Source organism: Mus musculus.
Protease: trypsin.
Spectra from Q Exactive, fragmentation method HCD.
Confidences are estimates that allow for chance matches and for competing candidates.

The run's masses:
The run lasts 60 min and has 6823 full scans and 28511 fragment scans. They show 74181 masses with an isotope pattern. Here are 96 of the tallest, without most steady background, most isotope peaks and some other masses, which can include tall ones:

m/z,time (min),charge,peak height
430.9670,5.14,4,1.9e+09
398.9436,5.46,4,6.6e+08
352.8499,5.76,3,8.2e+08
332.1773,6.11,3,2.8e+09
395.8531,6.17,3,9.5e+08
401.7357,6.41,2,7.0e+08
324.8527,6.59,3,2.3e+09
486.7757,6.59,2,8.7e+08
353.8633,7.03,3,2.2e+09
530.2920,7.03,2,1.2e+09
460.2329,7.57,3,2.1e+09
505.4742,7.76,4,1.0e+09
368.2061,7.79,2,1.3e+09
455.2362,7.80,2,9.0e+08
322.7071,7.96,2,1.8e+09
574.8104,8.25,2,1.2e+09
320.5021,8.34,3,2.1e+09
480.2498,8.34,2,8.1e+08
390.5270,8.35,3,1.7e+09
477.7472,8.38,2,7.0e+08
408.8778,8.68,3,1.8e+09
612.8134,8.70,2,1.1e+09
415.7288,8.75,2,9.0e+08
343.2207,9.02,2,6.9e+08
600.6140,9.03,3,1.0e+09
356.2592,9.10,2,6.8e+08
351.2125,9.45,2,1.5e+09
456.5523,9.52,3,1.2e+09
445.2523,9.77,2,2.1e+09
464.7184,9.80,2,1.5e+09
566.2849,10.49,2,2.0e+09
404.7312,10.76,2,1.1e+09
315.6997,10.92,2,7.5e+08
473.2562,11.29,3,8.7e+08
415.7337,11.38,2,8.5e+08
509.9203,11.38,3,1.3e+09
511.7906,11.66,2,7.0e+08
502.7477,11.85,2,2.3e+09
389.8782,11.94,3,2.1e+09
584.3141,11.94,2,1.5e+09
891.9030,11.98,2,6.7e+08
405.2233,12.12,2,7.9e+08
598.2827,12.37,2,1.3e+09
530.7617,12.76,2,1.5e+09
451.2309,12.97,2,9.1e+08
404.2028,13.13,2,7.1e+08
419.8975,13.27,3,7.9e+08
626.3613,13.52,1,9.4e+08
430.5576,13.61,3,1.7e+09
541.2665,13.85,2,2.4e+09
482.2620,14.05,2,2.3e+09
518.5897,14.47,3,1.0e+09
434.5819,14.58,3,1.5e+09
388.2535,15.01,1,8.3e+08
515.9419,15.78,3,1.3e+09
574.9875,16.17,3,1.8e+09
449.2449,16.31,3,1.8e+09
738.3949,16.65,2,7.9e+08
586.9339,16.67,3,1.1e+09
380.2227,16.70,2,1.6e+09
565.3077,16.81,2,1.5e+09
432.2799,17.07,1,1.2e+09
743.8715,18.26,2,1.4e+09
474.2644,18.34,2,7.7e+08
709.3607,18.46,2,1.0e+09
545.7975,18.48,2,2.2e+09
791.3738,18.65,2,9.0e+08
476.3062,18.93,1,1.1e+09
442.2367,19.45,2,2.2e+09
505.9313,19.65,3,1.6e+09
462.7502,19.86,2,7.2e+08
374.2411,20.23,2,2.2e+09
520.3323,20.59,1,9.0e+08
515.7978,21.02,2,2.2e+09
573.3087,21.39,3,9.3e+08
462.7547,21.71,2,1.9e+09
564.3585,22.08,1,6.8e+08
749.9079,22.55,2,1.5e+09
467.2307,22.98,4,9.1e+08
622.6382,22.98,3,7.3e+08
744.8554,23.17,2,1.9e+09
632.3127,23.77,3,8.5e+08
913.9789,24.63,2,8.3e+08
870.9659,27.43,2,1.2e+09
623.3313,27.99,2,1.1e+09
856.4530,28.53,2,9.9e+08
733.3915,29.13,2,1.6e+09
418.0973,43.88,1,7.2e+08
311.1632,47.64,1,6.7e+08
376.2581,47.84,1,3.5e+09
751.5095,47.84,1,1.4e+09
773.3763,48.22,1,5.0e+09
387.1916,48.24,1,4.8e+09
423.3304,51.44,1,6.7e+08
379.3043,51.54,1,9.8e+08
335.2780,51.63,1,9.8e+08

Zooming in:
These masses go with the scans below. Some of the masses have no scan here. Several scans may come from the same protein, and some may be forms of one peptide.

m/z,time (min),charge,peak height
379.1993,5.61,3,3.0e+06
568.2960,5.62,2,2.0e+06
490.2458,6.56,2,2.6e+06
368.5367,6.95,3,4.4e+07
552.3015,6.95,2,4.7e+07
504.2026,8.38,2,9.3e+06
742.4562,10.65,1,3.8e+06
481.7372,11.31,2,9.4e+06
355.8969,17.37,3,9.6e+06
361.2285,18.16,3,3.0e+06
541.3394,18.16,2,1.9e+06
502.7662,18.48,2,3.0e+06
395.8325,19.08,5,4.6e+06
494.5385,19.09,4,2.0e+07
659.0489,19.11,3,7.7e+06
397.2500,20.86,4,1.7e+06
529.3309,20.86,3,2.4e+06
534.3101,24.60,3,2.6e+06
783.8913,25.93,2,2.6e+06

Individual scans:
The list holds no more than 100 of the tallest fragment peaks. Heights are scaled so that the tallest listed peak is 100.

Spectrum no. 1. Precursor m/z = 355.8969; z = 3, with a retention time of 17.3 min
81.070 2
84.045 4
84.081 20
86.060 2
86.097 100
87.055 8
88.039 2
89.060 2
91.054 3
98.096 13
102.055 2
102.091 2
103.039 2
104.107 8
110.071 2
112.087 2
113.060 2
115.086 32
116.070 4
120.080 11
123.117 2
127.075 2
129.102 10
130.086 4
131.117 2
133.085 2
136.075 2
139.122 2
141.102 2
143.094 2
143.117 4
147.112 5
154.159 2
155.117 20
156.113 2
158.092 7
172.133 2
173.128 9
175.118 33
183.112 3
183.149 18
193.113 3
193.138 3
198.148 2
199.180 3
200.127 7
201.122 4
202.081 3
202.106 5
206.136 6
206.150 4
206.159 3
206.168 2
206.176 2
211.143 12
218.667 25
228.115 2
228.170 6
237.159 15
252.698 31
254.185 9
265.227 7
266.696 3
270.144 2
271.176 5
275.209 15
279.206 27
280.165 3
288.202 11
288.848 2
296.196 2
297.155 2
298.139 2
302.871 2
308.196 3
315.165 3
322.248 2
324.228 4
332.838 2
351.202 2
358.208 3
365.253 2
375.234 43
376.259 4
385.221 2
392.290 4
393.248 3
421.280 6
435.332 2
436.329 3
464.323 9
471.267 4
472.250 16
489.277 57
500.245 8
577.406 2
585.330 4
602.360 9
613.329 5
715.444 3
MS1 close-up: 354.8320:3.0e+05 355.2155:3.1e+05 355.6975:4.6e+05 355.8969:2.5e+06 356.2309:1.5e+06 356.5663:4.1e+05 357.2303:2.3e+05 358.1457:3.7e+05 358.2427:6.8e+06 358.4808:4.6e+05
Call: (+26)-VKPLLNSIR
Estimated confidence: moderate
Source protein: Myosin-9 (Myh9, Q8VDD5), if the peptide is right
Fragment assignments: [(86.097, "immonium L/I"), (489.277, "y4"), (375.234, "y3"), (175.118, "y1"), (84.081, "immonium K-NH3"), (183.149, "internal-PL-CO"), (472.250, "y4-NH3"), (237.159, "b2-NH3"), (98.096, "a1"), (211.143, "internal-PL"), (288.202, "y2"), (602.360, "y5"), (173.128, "internal-SI-CO"), (254.185, "b2"), (464.323, "b4"), (87.055, "immonium N"), (158.092, "y1-NH3"), (271.176, "y2-NH3"), (201.122, "internal-SI"), (324.228, "internal-PLL"), (471.267, "y4-H2O"), (585.330, "y5-NH3"), (202.081, "internal-NS"), (715.444, "y6"), (315.165, "internal-LNS"), (183.112, "internal-SI-H2O"), (436.329, "a4"), (358.208, "y3-NH3"), (297.155, "internal-LNS-H2O"), (112.087, "immonium R-NH3"), (577.406, "b5")]

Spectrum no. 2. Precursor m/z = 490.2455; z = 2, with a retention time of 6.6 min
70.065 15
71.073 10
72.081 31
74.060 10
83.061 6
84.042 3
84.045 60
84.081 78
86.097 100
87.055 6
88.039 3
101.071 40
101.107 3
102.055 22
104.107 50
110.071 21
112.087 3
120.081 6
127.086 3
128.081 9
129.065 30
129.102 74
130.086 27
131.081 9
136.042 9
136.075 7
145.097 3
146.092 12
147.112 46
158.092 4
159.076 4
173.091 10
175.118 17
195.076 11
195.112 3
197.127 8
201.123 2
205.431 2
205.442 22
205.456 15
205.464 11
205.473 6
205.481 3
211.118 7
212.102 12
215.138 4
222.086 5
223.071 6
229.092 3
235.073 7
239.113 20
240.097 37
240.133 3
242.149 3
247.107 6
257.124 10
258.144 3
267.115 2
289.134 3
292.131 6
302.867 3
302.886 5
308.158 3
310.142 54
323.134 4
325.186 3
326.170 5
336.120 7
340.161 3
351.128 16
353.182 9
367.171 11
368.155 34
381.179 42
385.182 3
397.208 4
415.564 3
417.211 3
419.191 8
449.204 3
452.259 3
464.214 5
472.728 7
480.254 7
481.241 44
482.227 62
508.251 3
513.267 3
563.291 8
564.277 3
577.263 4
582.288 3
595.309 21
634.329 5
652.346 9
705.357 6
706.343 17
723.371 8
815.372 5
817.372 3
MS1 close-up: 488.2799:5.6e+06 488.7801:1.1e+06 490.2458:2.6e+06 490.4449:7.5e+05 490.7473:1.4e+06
Call: QQQLTAM(diox)K
Estimated confidence: high
Source protein: Myosin-9 (Myh9, Q8VDD5) (or a close relative)
Fragment assignments: [(86.097, "immonium L/I"), (84.081, "immonium K-NH3"), (129.102, "y1-H2O"), (482.227, "y4"), (84.045, "immonium Q-NH3"), (310.142, "y2"), (147.112, "y1"), (481.241, "p-H2O++"), (381.179, "y3"), (101.071, "a1"), (240.097, "b2-NH3"), (368.155, "b3-NH3"), (130.086, "y1-NH3"), (595.309, "y5"), (239.113, "b2-H2O"), (706.343, "y6-NH3"), (367.171, "b3-H2O"), (173.091, "internal-TA"), (257.124, "b2"), (74.060, "immonium T"), (353.182, "y6-H2O++"), (723.371, "y6"), (197.127, "internal-LT-H2O"), (235.073, "internal-AM(diox)"), (336.120, "internal-TAM(diox)"), (480.254, "b4-H2O"), (292.131, "y2-H2O"), (705.357, "y6-H2O"), (815.372, "b7-H2O"), (464.214, "y4-H2O"), (215.138, "internal-LT"), (242.149, "internal-QL"), (417.211, "y7-H2O++"), (101.107, "immonium K"), (449.204, "internal-LTAM(diox)"), (145.097, "internal-TA-CO"), (582.288, "b5-NH3"), (385.182, "b3")]

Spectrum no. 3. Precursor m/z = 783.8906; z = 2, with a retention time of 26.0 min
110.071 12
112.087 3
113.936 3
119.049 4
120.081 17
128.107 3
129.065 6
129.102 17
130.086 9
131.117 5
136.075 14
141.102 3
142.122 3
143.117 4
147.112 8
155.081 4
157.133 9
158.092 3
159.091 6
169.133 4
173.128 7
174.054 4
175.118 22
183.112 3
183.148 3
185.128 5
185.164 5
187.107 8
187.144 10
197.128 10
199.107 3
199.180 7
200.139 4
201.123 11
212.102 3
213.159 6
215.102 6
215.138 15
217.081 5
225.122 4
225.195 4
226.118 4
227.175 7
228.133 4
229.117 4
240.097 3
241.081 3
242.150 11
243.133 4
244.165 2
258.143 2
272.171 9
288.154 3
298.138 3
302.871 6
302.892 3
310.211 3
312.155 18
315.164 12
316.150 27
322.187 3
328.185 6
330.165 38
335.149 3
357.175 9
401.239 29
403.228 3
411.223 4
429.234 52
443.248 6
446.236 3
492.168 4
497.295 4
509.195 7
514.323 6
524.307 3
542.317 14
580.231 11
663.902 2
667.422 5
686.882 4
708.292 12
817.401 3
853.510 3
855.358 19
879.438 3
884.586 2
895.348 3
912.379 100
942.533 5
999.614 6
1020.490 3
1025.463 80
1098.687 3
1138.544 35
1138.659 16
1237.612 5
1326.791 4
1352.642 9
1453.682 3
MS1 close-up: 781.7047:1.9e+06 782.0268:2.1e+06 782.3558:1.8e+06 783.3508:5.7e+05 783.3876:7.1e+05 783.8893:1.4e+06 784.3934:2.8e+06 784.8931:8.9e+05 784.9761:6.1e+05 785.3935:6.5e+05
Call: ITDVIIGFQAC(pam)C(cam)R
Estimated confidence: high
Source protein: Myosin-9 (Myh9, Q8VDD5)
Fragment assignments: [(912.379, "y7"), (1025.463, "y8"), (429.234, "b4"), (330.165, "b3"), (1138.544, "y9"), (401.239, "a4"), (316.150, "internal-TDV"), (175.118, "y1"), (855.358, "y6"), (312.155, "b3-H2O"), (120.081, "immonium F"), (215.138, "b2"), (542.317, "b5"), (708.292, "y5"), (580.231, "y4"), (197.128, "b2-H2O"), (187.144, "a2"), (1352.642, "y11"), (187.107, "internal-DV-CO"), (509.195, "y3"), (227.175, "internal-II"), (199.180, "internal-II-CO"), (514.323, "a5"), (328.185, "internal-DVI"), (215.102, "internal-DV"), (213.159, "internal-VI"), (185.164, "internal-VI-CO"), (217.081, "internal-TD"), (1237.612, "y10"), (492.168, "y3-NH3"), (411.223, "b4-H2O"), (158.092, "y1-NH3"), (446.236, "internal-IGFQ"), (335.149, "y2"), (298.138, "internal-TDV-H2O"), (1453.682, "y12"), (895.348, "y7-NH3"), (524.307, "b5-H2O"), (112.087, "immonium R-NH3")]

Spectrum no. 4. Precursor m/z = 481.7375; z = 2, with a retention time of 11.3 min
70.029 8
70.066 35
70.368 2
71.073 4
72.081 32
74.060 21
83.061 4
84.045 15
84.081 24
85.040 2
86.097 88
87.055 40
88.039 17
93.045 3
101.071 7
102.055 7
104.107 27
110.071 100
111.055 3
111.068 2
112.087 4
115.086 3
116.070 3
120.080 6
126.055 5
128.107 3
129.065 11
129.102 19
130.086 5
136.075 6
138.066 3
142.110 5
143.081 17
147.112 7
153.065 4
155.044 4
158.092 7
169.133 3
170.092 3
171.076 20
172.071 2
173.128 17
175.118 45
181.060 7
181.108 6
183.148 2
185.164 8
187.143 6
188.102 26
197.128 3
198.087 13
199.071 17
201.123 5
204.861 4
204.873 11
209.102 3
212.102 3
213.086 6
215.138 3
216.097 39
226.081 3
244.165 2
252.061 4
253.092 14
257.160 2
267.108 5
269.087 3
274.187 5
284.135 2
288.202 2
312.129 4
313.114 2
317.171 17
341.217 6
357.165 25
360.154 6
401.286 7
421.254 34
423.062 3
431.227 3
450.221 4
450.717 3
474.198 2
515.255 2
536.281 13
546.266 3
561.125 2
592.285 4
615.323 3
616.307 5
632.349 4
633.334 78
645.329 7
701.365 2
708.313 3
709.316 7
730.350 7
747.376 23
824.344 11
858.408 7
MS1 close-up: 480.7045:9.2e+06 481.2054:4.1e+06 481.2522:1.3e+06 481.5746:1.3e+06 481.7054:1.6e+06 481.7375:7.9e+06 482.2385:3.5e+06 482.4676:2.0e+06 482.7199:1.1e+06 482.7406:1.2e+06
Call: NTNPN(deam)FVR
Estimated confidence: very high
Source protein: Myosin-9 (Myh9, Q8VDD5) (or a close relative)
Fragment assignments: [(633.334, "y5"), (175.118, "y1"), (87.055, "a1"), (216.097, "b2"), (70.066, "immonium P"), (421.254, "y3"), (72.081, "immonium V"), (188.102, "a2"), (747.376, "y6"), (74.060, "immonium T"), (317.171, "y5++"), (199.071, "b2-NH3"), (198.087, "b2-H2O"), (536.281, "y4"), (730.350, "y6-NH3"), (158.092, "y1-NH3"), (120.080, "immonium F"), (360.154, "internal-PN(deam)F"), (616.307, "y5-NH3"), (274.187, "y2"), (112.087, "immonium R-NH3"), (312.129, "b3-H2O"), (313.114, "b3-NH3"), (257.160, "y2-NH3"), (474.198, "internal-NPN(deam)F")]

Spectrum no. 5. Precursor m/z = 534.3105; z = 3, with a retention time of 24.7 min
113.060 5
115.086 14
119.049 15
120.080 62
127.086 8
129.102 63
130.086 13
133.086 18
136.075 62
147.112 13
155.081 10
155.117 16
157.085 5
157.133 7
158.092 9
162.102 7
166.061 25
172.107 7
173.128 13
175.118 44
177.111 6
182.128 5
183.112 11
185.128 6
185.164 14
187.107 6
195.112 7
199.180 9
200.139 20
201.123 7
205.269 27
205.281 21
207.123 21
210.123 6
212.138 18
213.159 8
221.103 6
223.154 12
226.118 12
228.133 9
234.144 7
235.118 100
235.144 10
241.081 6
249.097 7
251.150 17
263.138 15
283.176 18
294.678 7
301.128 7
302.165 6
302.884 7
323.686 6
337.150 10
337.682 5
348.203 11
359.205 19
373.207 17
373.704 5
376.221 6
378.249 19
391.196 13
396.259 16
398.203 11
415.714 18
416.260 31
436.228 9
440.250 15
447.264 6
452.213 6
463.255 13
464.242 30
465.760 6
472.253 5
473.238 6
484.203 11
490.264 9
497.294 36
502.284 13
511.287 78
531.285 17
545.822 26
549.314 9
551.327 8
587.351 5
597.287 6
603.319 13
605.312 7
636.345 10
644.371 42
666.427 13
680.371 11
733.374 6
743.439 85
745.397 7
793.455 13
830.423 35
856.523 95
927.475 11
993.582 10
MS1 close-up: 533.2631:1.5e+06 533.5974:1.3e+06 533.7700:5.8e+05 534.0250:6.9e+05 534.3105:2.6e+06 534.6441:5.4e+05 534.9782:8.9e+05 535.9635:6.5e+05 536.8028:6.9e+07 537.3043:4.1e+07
Call: (+26)-AGKLDPHLVLDQLR
Estimated confidence: high
Source protein: Myosin-9 (Myh9, Q8VDD5) (or a close relative)
Fragment assignments: [(856.523, "y7"), (743.439, "y6"), (511.287, "b5"), (175.118, "y1"), (644.371, "y5"), (497.294, "y8++"), (416.260, "y3"), (545.822, "y9++"), (378.249, "b4-H2O"), (133.086, "b3-H2O++"), (283.176, "b3"), (531.285, "y4"), (396.259, "b4"), (440.250, "y11+++"), (348.203, "internal-PHL"), (155.081, "b2"), (993.582, "y8"), (158.092, "y1-NH3"), (127.086, "a2"), (745.397, "b7")]

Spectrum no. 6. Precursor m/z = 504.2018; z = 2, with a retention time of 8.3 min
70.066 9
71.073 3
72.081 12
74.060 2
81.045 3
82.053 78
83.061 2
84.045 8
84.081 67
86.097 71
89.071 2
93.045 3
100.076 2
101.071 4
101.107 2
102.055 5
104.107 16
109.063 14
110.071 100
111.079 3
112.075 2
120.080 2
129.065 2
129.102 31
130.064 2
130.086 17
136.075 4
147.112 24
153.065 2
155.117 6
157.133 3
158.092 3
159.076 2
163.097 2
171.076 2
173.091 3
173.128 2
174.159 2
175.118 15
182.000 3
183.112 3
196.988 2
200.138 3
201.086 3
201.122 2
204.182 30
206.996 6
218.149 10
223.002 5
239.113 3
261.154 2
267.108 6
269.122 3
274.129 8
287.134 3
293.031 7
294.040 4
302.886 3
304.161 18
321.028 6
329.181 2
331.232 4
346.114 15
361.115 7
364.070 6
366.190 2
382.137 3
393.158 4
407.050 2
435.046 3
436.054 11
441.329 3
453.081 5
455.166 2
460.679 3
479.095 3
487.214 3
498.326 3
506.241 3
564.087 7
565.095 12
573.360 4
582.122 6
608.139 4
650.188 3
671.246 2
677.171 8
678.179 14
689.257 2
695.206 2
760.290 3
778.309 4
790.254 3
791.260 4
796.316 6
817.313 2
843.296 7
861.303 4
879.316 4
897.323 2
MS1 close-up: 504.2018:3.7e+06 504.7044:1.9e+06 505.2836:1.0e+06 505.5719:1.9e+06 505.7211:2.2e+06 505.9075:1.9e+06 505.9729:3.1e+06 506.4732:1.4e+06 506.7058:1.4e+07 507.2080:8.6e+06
Call: HEDELLAK, carrying an iron(III) ion in place of three protons (+52.911 Da) at an undetermined site
Estimated confidence: moderate
Source protein: Myosin-9 (Myh9, Q8VDD5), if the peptide is right
Fragment assignments: [(110.071, "immonium H"), (86.097, "immonium L/I"), (84.081, "immonium K-NH3"), (129.102, "y1-H2O"), (147.112, "y1"), (130.086, "y1-NH3"), (218.149, "y2"), (84.045, "immonium E-H2O"), (677.171, "b5"), (564.087, "b4"), (267.108, "b2"), (102.055, "immonium E"), (331.232, "y3"), (573.360, "y5"), (239.113, "a2"), (200.138, "y2-H2O"), (790.254, "b6"), (435.046, "b3"), (407.050, "a3"), (101.107, "immonium K"), (201.122, "y2-NH3")]

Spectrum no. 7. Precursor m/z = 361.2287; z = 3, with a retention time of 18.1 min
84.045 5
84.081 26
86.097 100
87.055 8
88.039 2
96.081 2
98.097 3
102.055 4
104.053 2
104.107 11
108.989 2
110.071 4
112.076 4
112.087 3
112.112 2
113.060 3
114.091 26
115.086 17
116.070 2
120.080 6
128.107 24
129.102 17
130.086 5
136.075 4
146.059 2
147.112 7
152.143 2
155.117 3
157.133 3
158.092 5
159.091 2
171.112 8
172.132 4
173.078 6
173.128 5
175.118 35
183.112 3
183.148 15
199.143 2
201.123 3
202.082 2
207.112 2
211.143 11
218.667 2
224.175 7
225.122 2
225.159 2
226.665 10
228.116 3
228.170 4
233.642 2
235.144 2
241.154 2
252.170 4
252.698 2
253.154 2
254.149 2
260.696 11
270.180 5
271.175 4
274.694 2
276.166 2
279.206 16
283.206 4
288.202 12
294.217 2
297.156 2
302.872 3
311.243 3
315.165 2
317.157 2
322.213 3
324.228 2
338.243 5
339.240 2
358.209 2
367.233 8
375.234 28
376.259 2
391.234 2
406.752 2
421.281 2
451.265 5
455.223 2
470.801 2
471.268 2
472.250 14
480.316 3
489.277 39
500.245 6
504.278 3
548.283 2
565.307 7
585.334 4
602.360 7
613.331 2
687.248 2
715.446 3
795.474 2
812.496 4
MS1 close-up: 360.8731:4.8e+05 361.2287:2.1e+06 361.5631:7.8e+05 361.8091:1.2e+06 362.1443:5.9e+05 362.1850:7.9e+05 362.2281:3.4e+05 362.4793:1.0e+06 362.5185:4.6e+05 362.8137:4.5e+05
Call: (ac)-VKPLLNSIR
Estimated confidence: high
Source protein: Myosin-9 (Myh9, Q8VDD5)
Fragment assignments: [(86.097, "immonium L/I"), (489.277, "y4"), (175.118, "y1"), (375.234, "y3"), (114.091, "a1"), (84.081, "immonium K-NH3"), (183.148, "internal-PL-CO"), (472.250, "y4-NH3"), (288.202, "y2"), (211.143, "internal-PL"), (367.233, "b3"), (87.055, "immonium N"), (602.360, "y5"), (173.128, "internal-SI-CO"), (158.092, "y1-NH3"), (270.180, "b2"), (252.170, "b2-H2O"), (812.496, "y7"), (271.175, "y2-NH3"), (585.334, "y5-NH3"), (715.446, "y6"), (480.316, "b4"), (201.123, "internal-SI"), (183.112, "internal-SI-H2O"), (112.087, "immonium R-NH3"), (324.228, "internal-PLL"), (406.752, "y7++"), (202.082, "internal-NS"), (471.268, "y4-H2O"), (795.474, "y7-NH3"), (358.209, "y3-NH3"), (315.165, "internal-LNS"), (339.240, "a3"), (470.801, "y8++"), (253.154, "b2-NH3"), (297.156, "internal-LNS-H2O")]

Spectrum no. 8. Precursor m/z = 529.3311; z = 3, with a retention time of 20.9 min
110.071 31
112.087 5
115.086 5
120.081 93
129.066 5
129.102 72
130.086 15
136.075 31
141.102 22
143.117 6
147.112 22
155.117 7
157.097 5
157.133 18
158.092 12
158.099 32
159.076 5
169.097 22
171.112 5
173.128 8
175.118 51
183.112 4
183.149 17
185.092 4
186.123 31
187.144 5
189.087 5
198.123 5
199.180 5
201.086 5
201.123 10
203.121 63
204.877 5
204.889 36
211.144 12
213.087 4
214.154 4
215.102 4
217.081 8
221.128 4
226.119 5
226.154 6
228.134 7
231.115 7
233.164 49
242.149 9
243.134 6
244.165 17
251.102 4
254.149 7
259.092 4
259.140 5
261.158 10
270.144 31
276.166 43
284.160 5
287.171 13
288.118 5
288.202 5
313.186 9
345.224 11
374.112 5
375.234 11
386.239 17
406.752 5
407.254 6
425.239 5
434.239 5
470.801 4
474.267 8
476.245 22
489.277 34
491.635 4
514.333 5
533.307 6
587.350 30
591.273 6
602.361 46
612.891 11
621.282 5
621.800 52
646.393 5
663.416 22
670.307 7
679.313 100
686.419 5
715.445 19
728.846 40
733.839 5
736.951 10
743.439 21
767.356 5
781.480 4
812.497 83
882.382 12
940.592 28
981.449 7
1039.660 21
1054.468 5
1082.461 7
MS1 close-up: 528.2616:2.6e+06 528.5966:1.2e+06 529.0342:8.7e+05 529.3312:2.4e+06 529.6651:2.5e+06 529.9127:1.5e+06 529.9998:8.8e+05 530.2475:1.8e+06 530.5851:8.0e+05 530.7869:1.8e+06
Against scan 7, this peptide measures about 504.31 Da heavier. The peaks in common include that scan's y2, y3, y4, y5, y6, y7, y7++ and y8++.
Call: LFTK(cam)VKPLLNSIR
Estimated confidence: high
Source protein: Myosin-9 (Myh9, Q8VDD5)
Fragment assignments: [(120.081, "immonium F"), (812.497, "y7"), (175.118, "y1"), (233.164, "a2"), (602.361, "y5"), (489.277, "y4"), (940.592, "y8"), (663.416, "y11++"), (1039.660, "y9"), (715.445, "y6"), (386.239, "internal-TK(cam)V"), (158.092, "y1-NH3"), (375.234, "y3"), (612.891, "y10++"), (736.951, "y12++"), (261.158, "b2"), (533.307, "internal-FTK(cam)V"), (406.752, "y7++"), (514.333, "internal-TK(cam)VK"), (646.393, "b5"), (288.202, "y2"), (112.087, "immonium R-NH3"), (434.239, "internal-FTK(cam)"), (470.801, "y8++"), (491.635, "y12+++")]

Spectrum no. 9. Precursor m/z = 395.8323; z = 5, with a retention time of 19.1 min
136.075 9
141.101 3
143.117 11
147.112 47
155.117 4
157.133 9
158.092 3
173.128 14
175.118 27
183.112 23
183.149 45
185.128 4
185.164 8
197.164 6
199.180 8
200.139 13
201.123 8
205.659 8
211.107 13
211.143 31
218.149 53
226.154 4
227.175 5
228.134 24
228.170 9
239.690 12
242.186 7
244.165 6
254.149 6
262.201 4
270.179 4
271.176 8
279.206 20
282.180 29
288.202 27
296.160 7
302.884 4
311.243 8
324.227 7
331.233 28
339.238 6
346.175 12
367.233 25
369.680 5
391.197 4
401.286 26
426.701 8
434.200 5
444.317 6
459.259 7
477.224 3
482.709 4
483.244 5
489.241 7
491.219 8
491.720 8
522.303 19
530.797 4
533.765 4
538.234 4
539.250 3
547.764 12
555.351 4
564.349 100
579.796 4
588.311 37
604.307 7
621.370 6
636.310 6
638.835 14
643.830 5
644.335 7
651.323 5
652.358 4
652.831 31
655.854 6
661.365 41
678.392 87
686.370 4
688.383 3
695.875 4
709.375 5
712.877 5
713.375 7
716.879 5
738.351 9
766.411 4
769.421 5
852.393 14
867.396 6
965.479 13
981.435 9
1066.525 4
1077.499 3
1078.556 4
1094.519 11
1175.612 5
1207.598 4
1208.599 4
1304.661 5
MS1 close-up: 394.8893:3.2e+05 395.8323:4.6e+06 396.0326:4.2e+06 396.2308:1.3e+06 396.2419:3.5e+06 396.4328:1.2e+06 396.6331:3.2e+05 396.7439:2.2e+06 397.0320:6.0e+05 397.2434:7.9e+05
Call: VKPLLNSIRHEDELLAK
Estimated confidence: very high
Source protein: Myosin-9 (Myh9, Q8VDD5)
Fragment assignments: [(218.149, "y2"), (147.112, "y1"), (211.143, "b2-NH3"), (331.233, "y3"), (200.139, "y2-H2O"), (228.170, "b2"), (201.123, "y2-NH3"), (713.375, "y12++ 13C"), (655.854, "y11++"), (444.317, "y4"), (769.421, "y13++"), (712.877, "y12++"), (555.351, "y5-H2O"), (766.411, "b13++"), (688.383, "y6")]

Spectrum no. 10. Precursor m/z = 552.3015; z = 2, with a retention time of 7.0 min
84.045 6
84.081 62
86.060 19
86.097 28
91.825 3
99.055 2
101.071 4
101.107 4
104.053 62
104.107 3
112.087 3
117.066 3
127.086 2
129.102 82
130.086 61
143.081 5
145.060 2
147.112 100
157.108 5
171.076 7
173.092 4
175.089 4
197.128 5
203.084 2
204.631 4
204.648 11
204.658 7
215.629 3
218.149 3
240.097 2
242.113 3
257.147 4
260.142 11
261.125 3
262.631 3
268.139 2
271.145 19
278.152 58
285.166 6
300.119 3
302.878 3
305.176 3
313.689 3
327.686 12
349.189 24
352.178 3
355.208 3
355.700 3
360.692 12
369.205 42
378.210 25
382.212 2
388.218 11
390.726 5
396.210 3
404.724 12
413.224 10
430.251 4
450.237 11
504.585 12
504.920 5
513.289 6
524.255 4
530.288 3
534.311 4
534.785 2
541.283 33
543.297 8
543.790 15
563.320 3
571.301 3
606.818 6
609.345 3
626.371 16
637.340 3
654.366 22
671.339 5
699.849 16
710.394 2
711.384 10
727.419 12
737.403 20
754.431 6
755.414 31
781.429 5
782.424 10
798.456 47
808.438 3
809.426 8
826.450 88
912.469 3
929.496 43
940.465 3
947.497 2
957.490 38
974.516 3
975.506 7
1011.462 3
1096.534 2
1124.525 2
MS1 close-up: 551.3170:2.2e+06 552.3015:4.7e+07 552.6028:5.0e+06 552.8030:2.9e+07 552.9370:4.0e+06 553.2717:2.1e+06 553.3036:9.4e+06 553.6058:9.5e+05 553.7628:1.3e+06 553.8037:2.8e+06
Call: RQQQLTAMK
Estimated confidence: very high
Source protein: Myosin-9 (Myh9, Q8VDD5) (or a close relative)
Fragment assignments: [(147.112, "y1"), (826.450, "b7"), (129.102, "y1-H2O"), (84.081, "immonium K-NH3"), (104.053, "immonium M"), (130.086, "y1-NH3"), (278.152, "y2"), (798.456, "a7"), (929.496, "a8"), (369.205, "b6-H2O++"), (957.490, "b8"), (541.283, "b4"), (755.414, "b6"), (86.097, "immonium L/I"), (378.210, "b6++"), (349.189, "y3"), (654.366, "b5"), (737.403, "b6-H2O"), (271.145, "b4++"), (626.371, "a5"), (543.790, "p-NH3++"), (327.686, "b5++"), (404.724, "b7-H2O++"), (727.419, "a6"), (450.237, "y4"), (260.142, "y2-H2O"), (413.224, "b3"), (543.297, "p-H2O++"), (809.426, "b7-NH3"), (513.289, "a4"), (84.045, "immonium Q-NH3"), (285.166, "b2"), (173.092, "internal-TA"), (175.089, "internal-AM-CO"), (101.107, "immonium K"), (524.255, "b4-NH3"), (101.071, "immonium Q"), (940.465, "b8-NH3"), (563.320, "y5"), (112.087, "immonium R-NH3"), (261.125, "y2-NH3"), (808.438, "b7-H2O"), (262.631, "b4-NH3++"), (637.340, "b5-NH3"), (268.139, "b2-NH3"), (203.084, "internal-AM"), (947.497, "y8")]

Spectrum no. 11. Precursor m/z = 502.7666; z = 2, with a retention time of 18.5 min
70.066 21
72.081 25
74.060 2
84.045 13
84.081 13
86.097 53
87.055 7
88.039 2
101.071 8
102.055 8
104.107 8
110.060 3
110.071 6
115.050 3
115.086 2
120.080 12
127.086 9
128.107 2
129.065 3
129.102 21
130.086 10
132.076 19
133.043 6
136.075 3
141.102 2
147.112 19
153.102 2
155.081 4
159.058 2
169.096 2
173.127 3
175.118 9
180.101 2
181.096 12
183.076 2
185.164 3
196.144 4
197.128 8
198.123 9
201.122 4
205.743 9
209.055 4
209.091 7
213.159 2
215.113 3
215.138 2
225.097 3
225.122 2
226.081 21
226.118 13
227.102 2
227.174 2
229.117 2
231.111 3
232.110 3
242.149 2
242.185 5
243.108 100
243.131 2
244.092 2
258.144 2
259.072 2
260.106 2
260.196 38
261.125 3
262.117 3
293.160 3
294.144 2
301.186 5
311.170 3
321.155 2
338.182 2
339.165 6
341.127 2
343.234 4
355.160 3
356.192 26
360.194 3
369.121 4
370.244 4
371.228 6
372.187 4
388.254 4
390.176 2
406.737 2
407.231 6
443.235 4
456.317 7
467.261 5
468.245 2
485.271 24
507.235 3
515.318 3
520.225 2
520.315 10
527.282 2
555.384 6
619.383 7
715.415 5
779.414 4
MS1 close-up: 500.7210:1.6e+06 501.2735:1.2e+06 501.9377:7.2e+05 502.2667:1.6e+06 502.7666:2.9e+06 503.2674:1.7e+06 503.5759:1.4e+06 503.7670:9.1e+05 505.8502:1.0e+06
Call: (+26)-QAC(cam)VLM(ox)IK
Estimated confidence: high
Source protein: Myosin-9 (Myh9, Q8VDD5)
Fragment assignments: [(86.097, "immonium L/I"), (260.196, "y2"), (72.081, "immonium V"), (129.102, "y1-H2O"), (147.112, "y1"), (84.081, "immonium K-NH3"), (226.118, "b2"), (84.045, "immonium Q-NH3"), (130.086, "y1-NH3"), (520.315, "y4"), (127.086, "a1"), (198.123, "a2"), (101.071, "immonium Q"), (619.383, "y5"), (209.091, "b2-NH3"), (456.317, "y4-CH4SO"), (133.043, "immonium C(cam)"), (555.384, "y5-CH4SO"), (407.231, "y3"), (715.415, "y6-CH4SO"), (242.185, "y2-H2O"), (779.414, "y6"), (369.121, "b3-NH3"), (155.081, "b1"), (343.234, "y3-CH4SO"), (360.194, "internal-VLM(ox)"), (520.225, "internal-C(cam)VLM(ox)")]

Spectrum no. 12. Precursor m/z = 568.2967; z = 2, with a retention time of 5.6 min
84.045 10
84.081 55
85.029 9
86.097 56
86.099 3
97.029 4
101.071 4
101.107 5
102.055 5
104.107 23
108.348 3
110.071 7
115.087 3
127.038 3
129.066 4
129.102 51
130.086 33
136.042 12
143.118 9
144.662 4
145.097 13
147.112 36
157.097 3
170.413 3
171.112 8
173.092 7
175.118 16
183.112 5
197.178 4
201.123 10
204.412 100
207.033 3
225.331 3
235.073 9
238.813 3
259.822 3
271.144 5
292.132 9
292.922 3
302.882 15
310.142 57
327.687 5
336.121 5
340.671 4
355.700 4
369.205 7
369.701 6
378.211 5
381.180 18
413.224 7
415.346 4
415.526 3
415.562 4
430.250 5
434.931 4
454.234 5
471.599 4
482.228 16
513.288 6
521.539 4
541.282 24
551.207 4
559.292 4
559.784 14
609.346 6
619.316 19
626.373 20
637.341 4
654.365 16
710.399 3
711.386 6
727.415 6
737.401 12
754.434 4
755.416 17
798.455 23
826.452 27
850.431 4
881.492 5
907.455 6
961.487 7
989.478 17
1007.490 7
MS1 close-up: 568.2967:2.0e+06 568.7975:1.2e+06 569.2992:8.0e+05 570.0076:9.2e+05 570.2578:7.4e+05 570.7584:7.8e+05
Against scan 10, the neutral mass is about 31.99 Da heavier. Recurring here: scan 10's b4, b4++, b5, b5++, b6, b6++, b7 and y1. Shifted by that mass: that scan's b8 to 989.478, y2 to 310.142, y3 to 381.180, y4 to 482.228.
Call: RQQQLTAM(diox)K
Estimated confidence: high
Source protein: Myosin-9 (Myh9, Q8VDD5) (or a close relative)
Fragment assignments: [(310.142, "y2"), (86.097, "immonium L/I"), (84.081, "immonium K-NH3"), (129.102, "y1-H2O"), (147.112, "y1"), (130.086, "y1-NH3"), (826.452, "b7"), (541.282, "b4"), (798.455, "a7"), (626.373, "a5"), (381.180, "y3"), (755.416, "b6"), (989.478, "b8"), (654.365, "b5"), (482.228, "y4"), (559.784, "p-NH3++"), (737.401, "b6-H2O"), (84.045, "immonium Q-NH3"), (292.132, "y2-H2O"), (961.487, "a8"), (413.224, "b3"), (369.205, "b6-H2O++"), (727.415, "a6"), (369.701, "b6-NH3++"), (513.288, "a4"), (378.211, "b6++"), (327.687, "b5++"), (271.144, "b4++"), (336.121, "internal-TAM(diox)"), (101.107, "immonium K"), (101.071, "immonium Q"), (559.292, "p-H2O++"), (637.341, "b5-NH3")]

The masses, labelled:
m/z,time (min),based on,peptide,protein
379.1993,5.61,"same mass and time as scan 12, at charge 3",RQQQLTAM(diox)K,Myh9 (or a close relative)
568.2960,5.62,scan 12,RQQQLTAM(diox)K,Myh9 (or a close relative)
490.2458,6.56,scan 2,QQQLTAM(diox)K,Myh9 (or a close relative)
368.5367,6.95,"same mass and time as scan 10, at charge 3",RQQQLTAMK,Myh9 (or a close relative)
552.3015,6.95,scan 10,RQQQLTAMK,Myh9 (or a close relative)
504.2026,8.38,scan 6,"HEDELLAK and an iron(III) ion in place of three protons (+52.911 Da), position not fixed by the fragments (uncertain)","Myh9, if the peptide is right"
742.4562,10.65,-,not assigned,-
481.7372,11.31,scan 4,NTNPN(deam)FVR,Myh9 (or a close relative)
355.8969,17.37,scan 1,(+26)-VKPLLNSIR (uncertain),"Myh9, if the peptide is right"
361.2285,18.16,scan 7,(ac)-VKPLLNSIR,Myh9
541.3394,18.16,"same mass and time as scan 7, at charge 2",(ac)-VKPLLNSIR,Myh9
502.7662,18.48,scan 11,(+26)-QAC(cam)VLM(ox)IK,Myh9
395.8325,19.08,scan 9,VKPLLNSIRHEDELLAK,Myh9
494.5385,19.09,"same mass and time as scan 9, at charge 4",VKPLLNSIRHEDELLAK,Myh9
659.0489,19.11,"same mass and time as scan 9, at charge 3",VKPLLNSIRHEDELLAK,Myh9
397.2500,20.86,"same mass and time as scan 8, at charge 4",LFTK(cam)VKPLLNSIR,Myh9
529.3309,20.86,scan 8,LFTK(cam)VKPLLNSIR,Myh9
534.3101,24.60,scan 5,(+26)-AGKLDPHLVLDQLR,Myh9 (or a close relative)
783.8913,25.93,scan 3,ITDVIIGFQAC(pam)C(cam)R,Myh9

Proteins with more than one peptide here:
- Scans 2, 3, 4, 5, 7, 8, 9, 10, 11 and 12: 9 peptides of Myosin-9 (Myh9, Q8VDD5). These scans cover residues 663-670, 680-693, 738-745, 779-791, 802-810 and 830-850 of its 1960 residues. 4 of the peptides could also come from a close relative. Scans 1 and 6 may belong here too.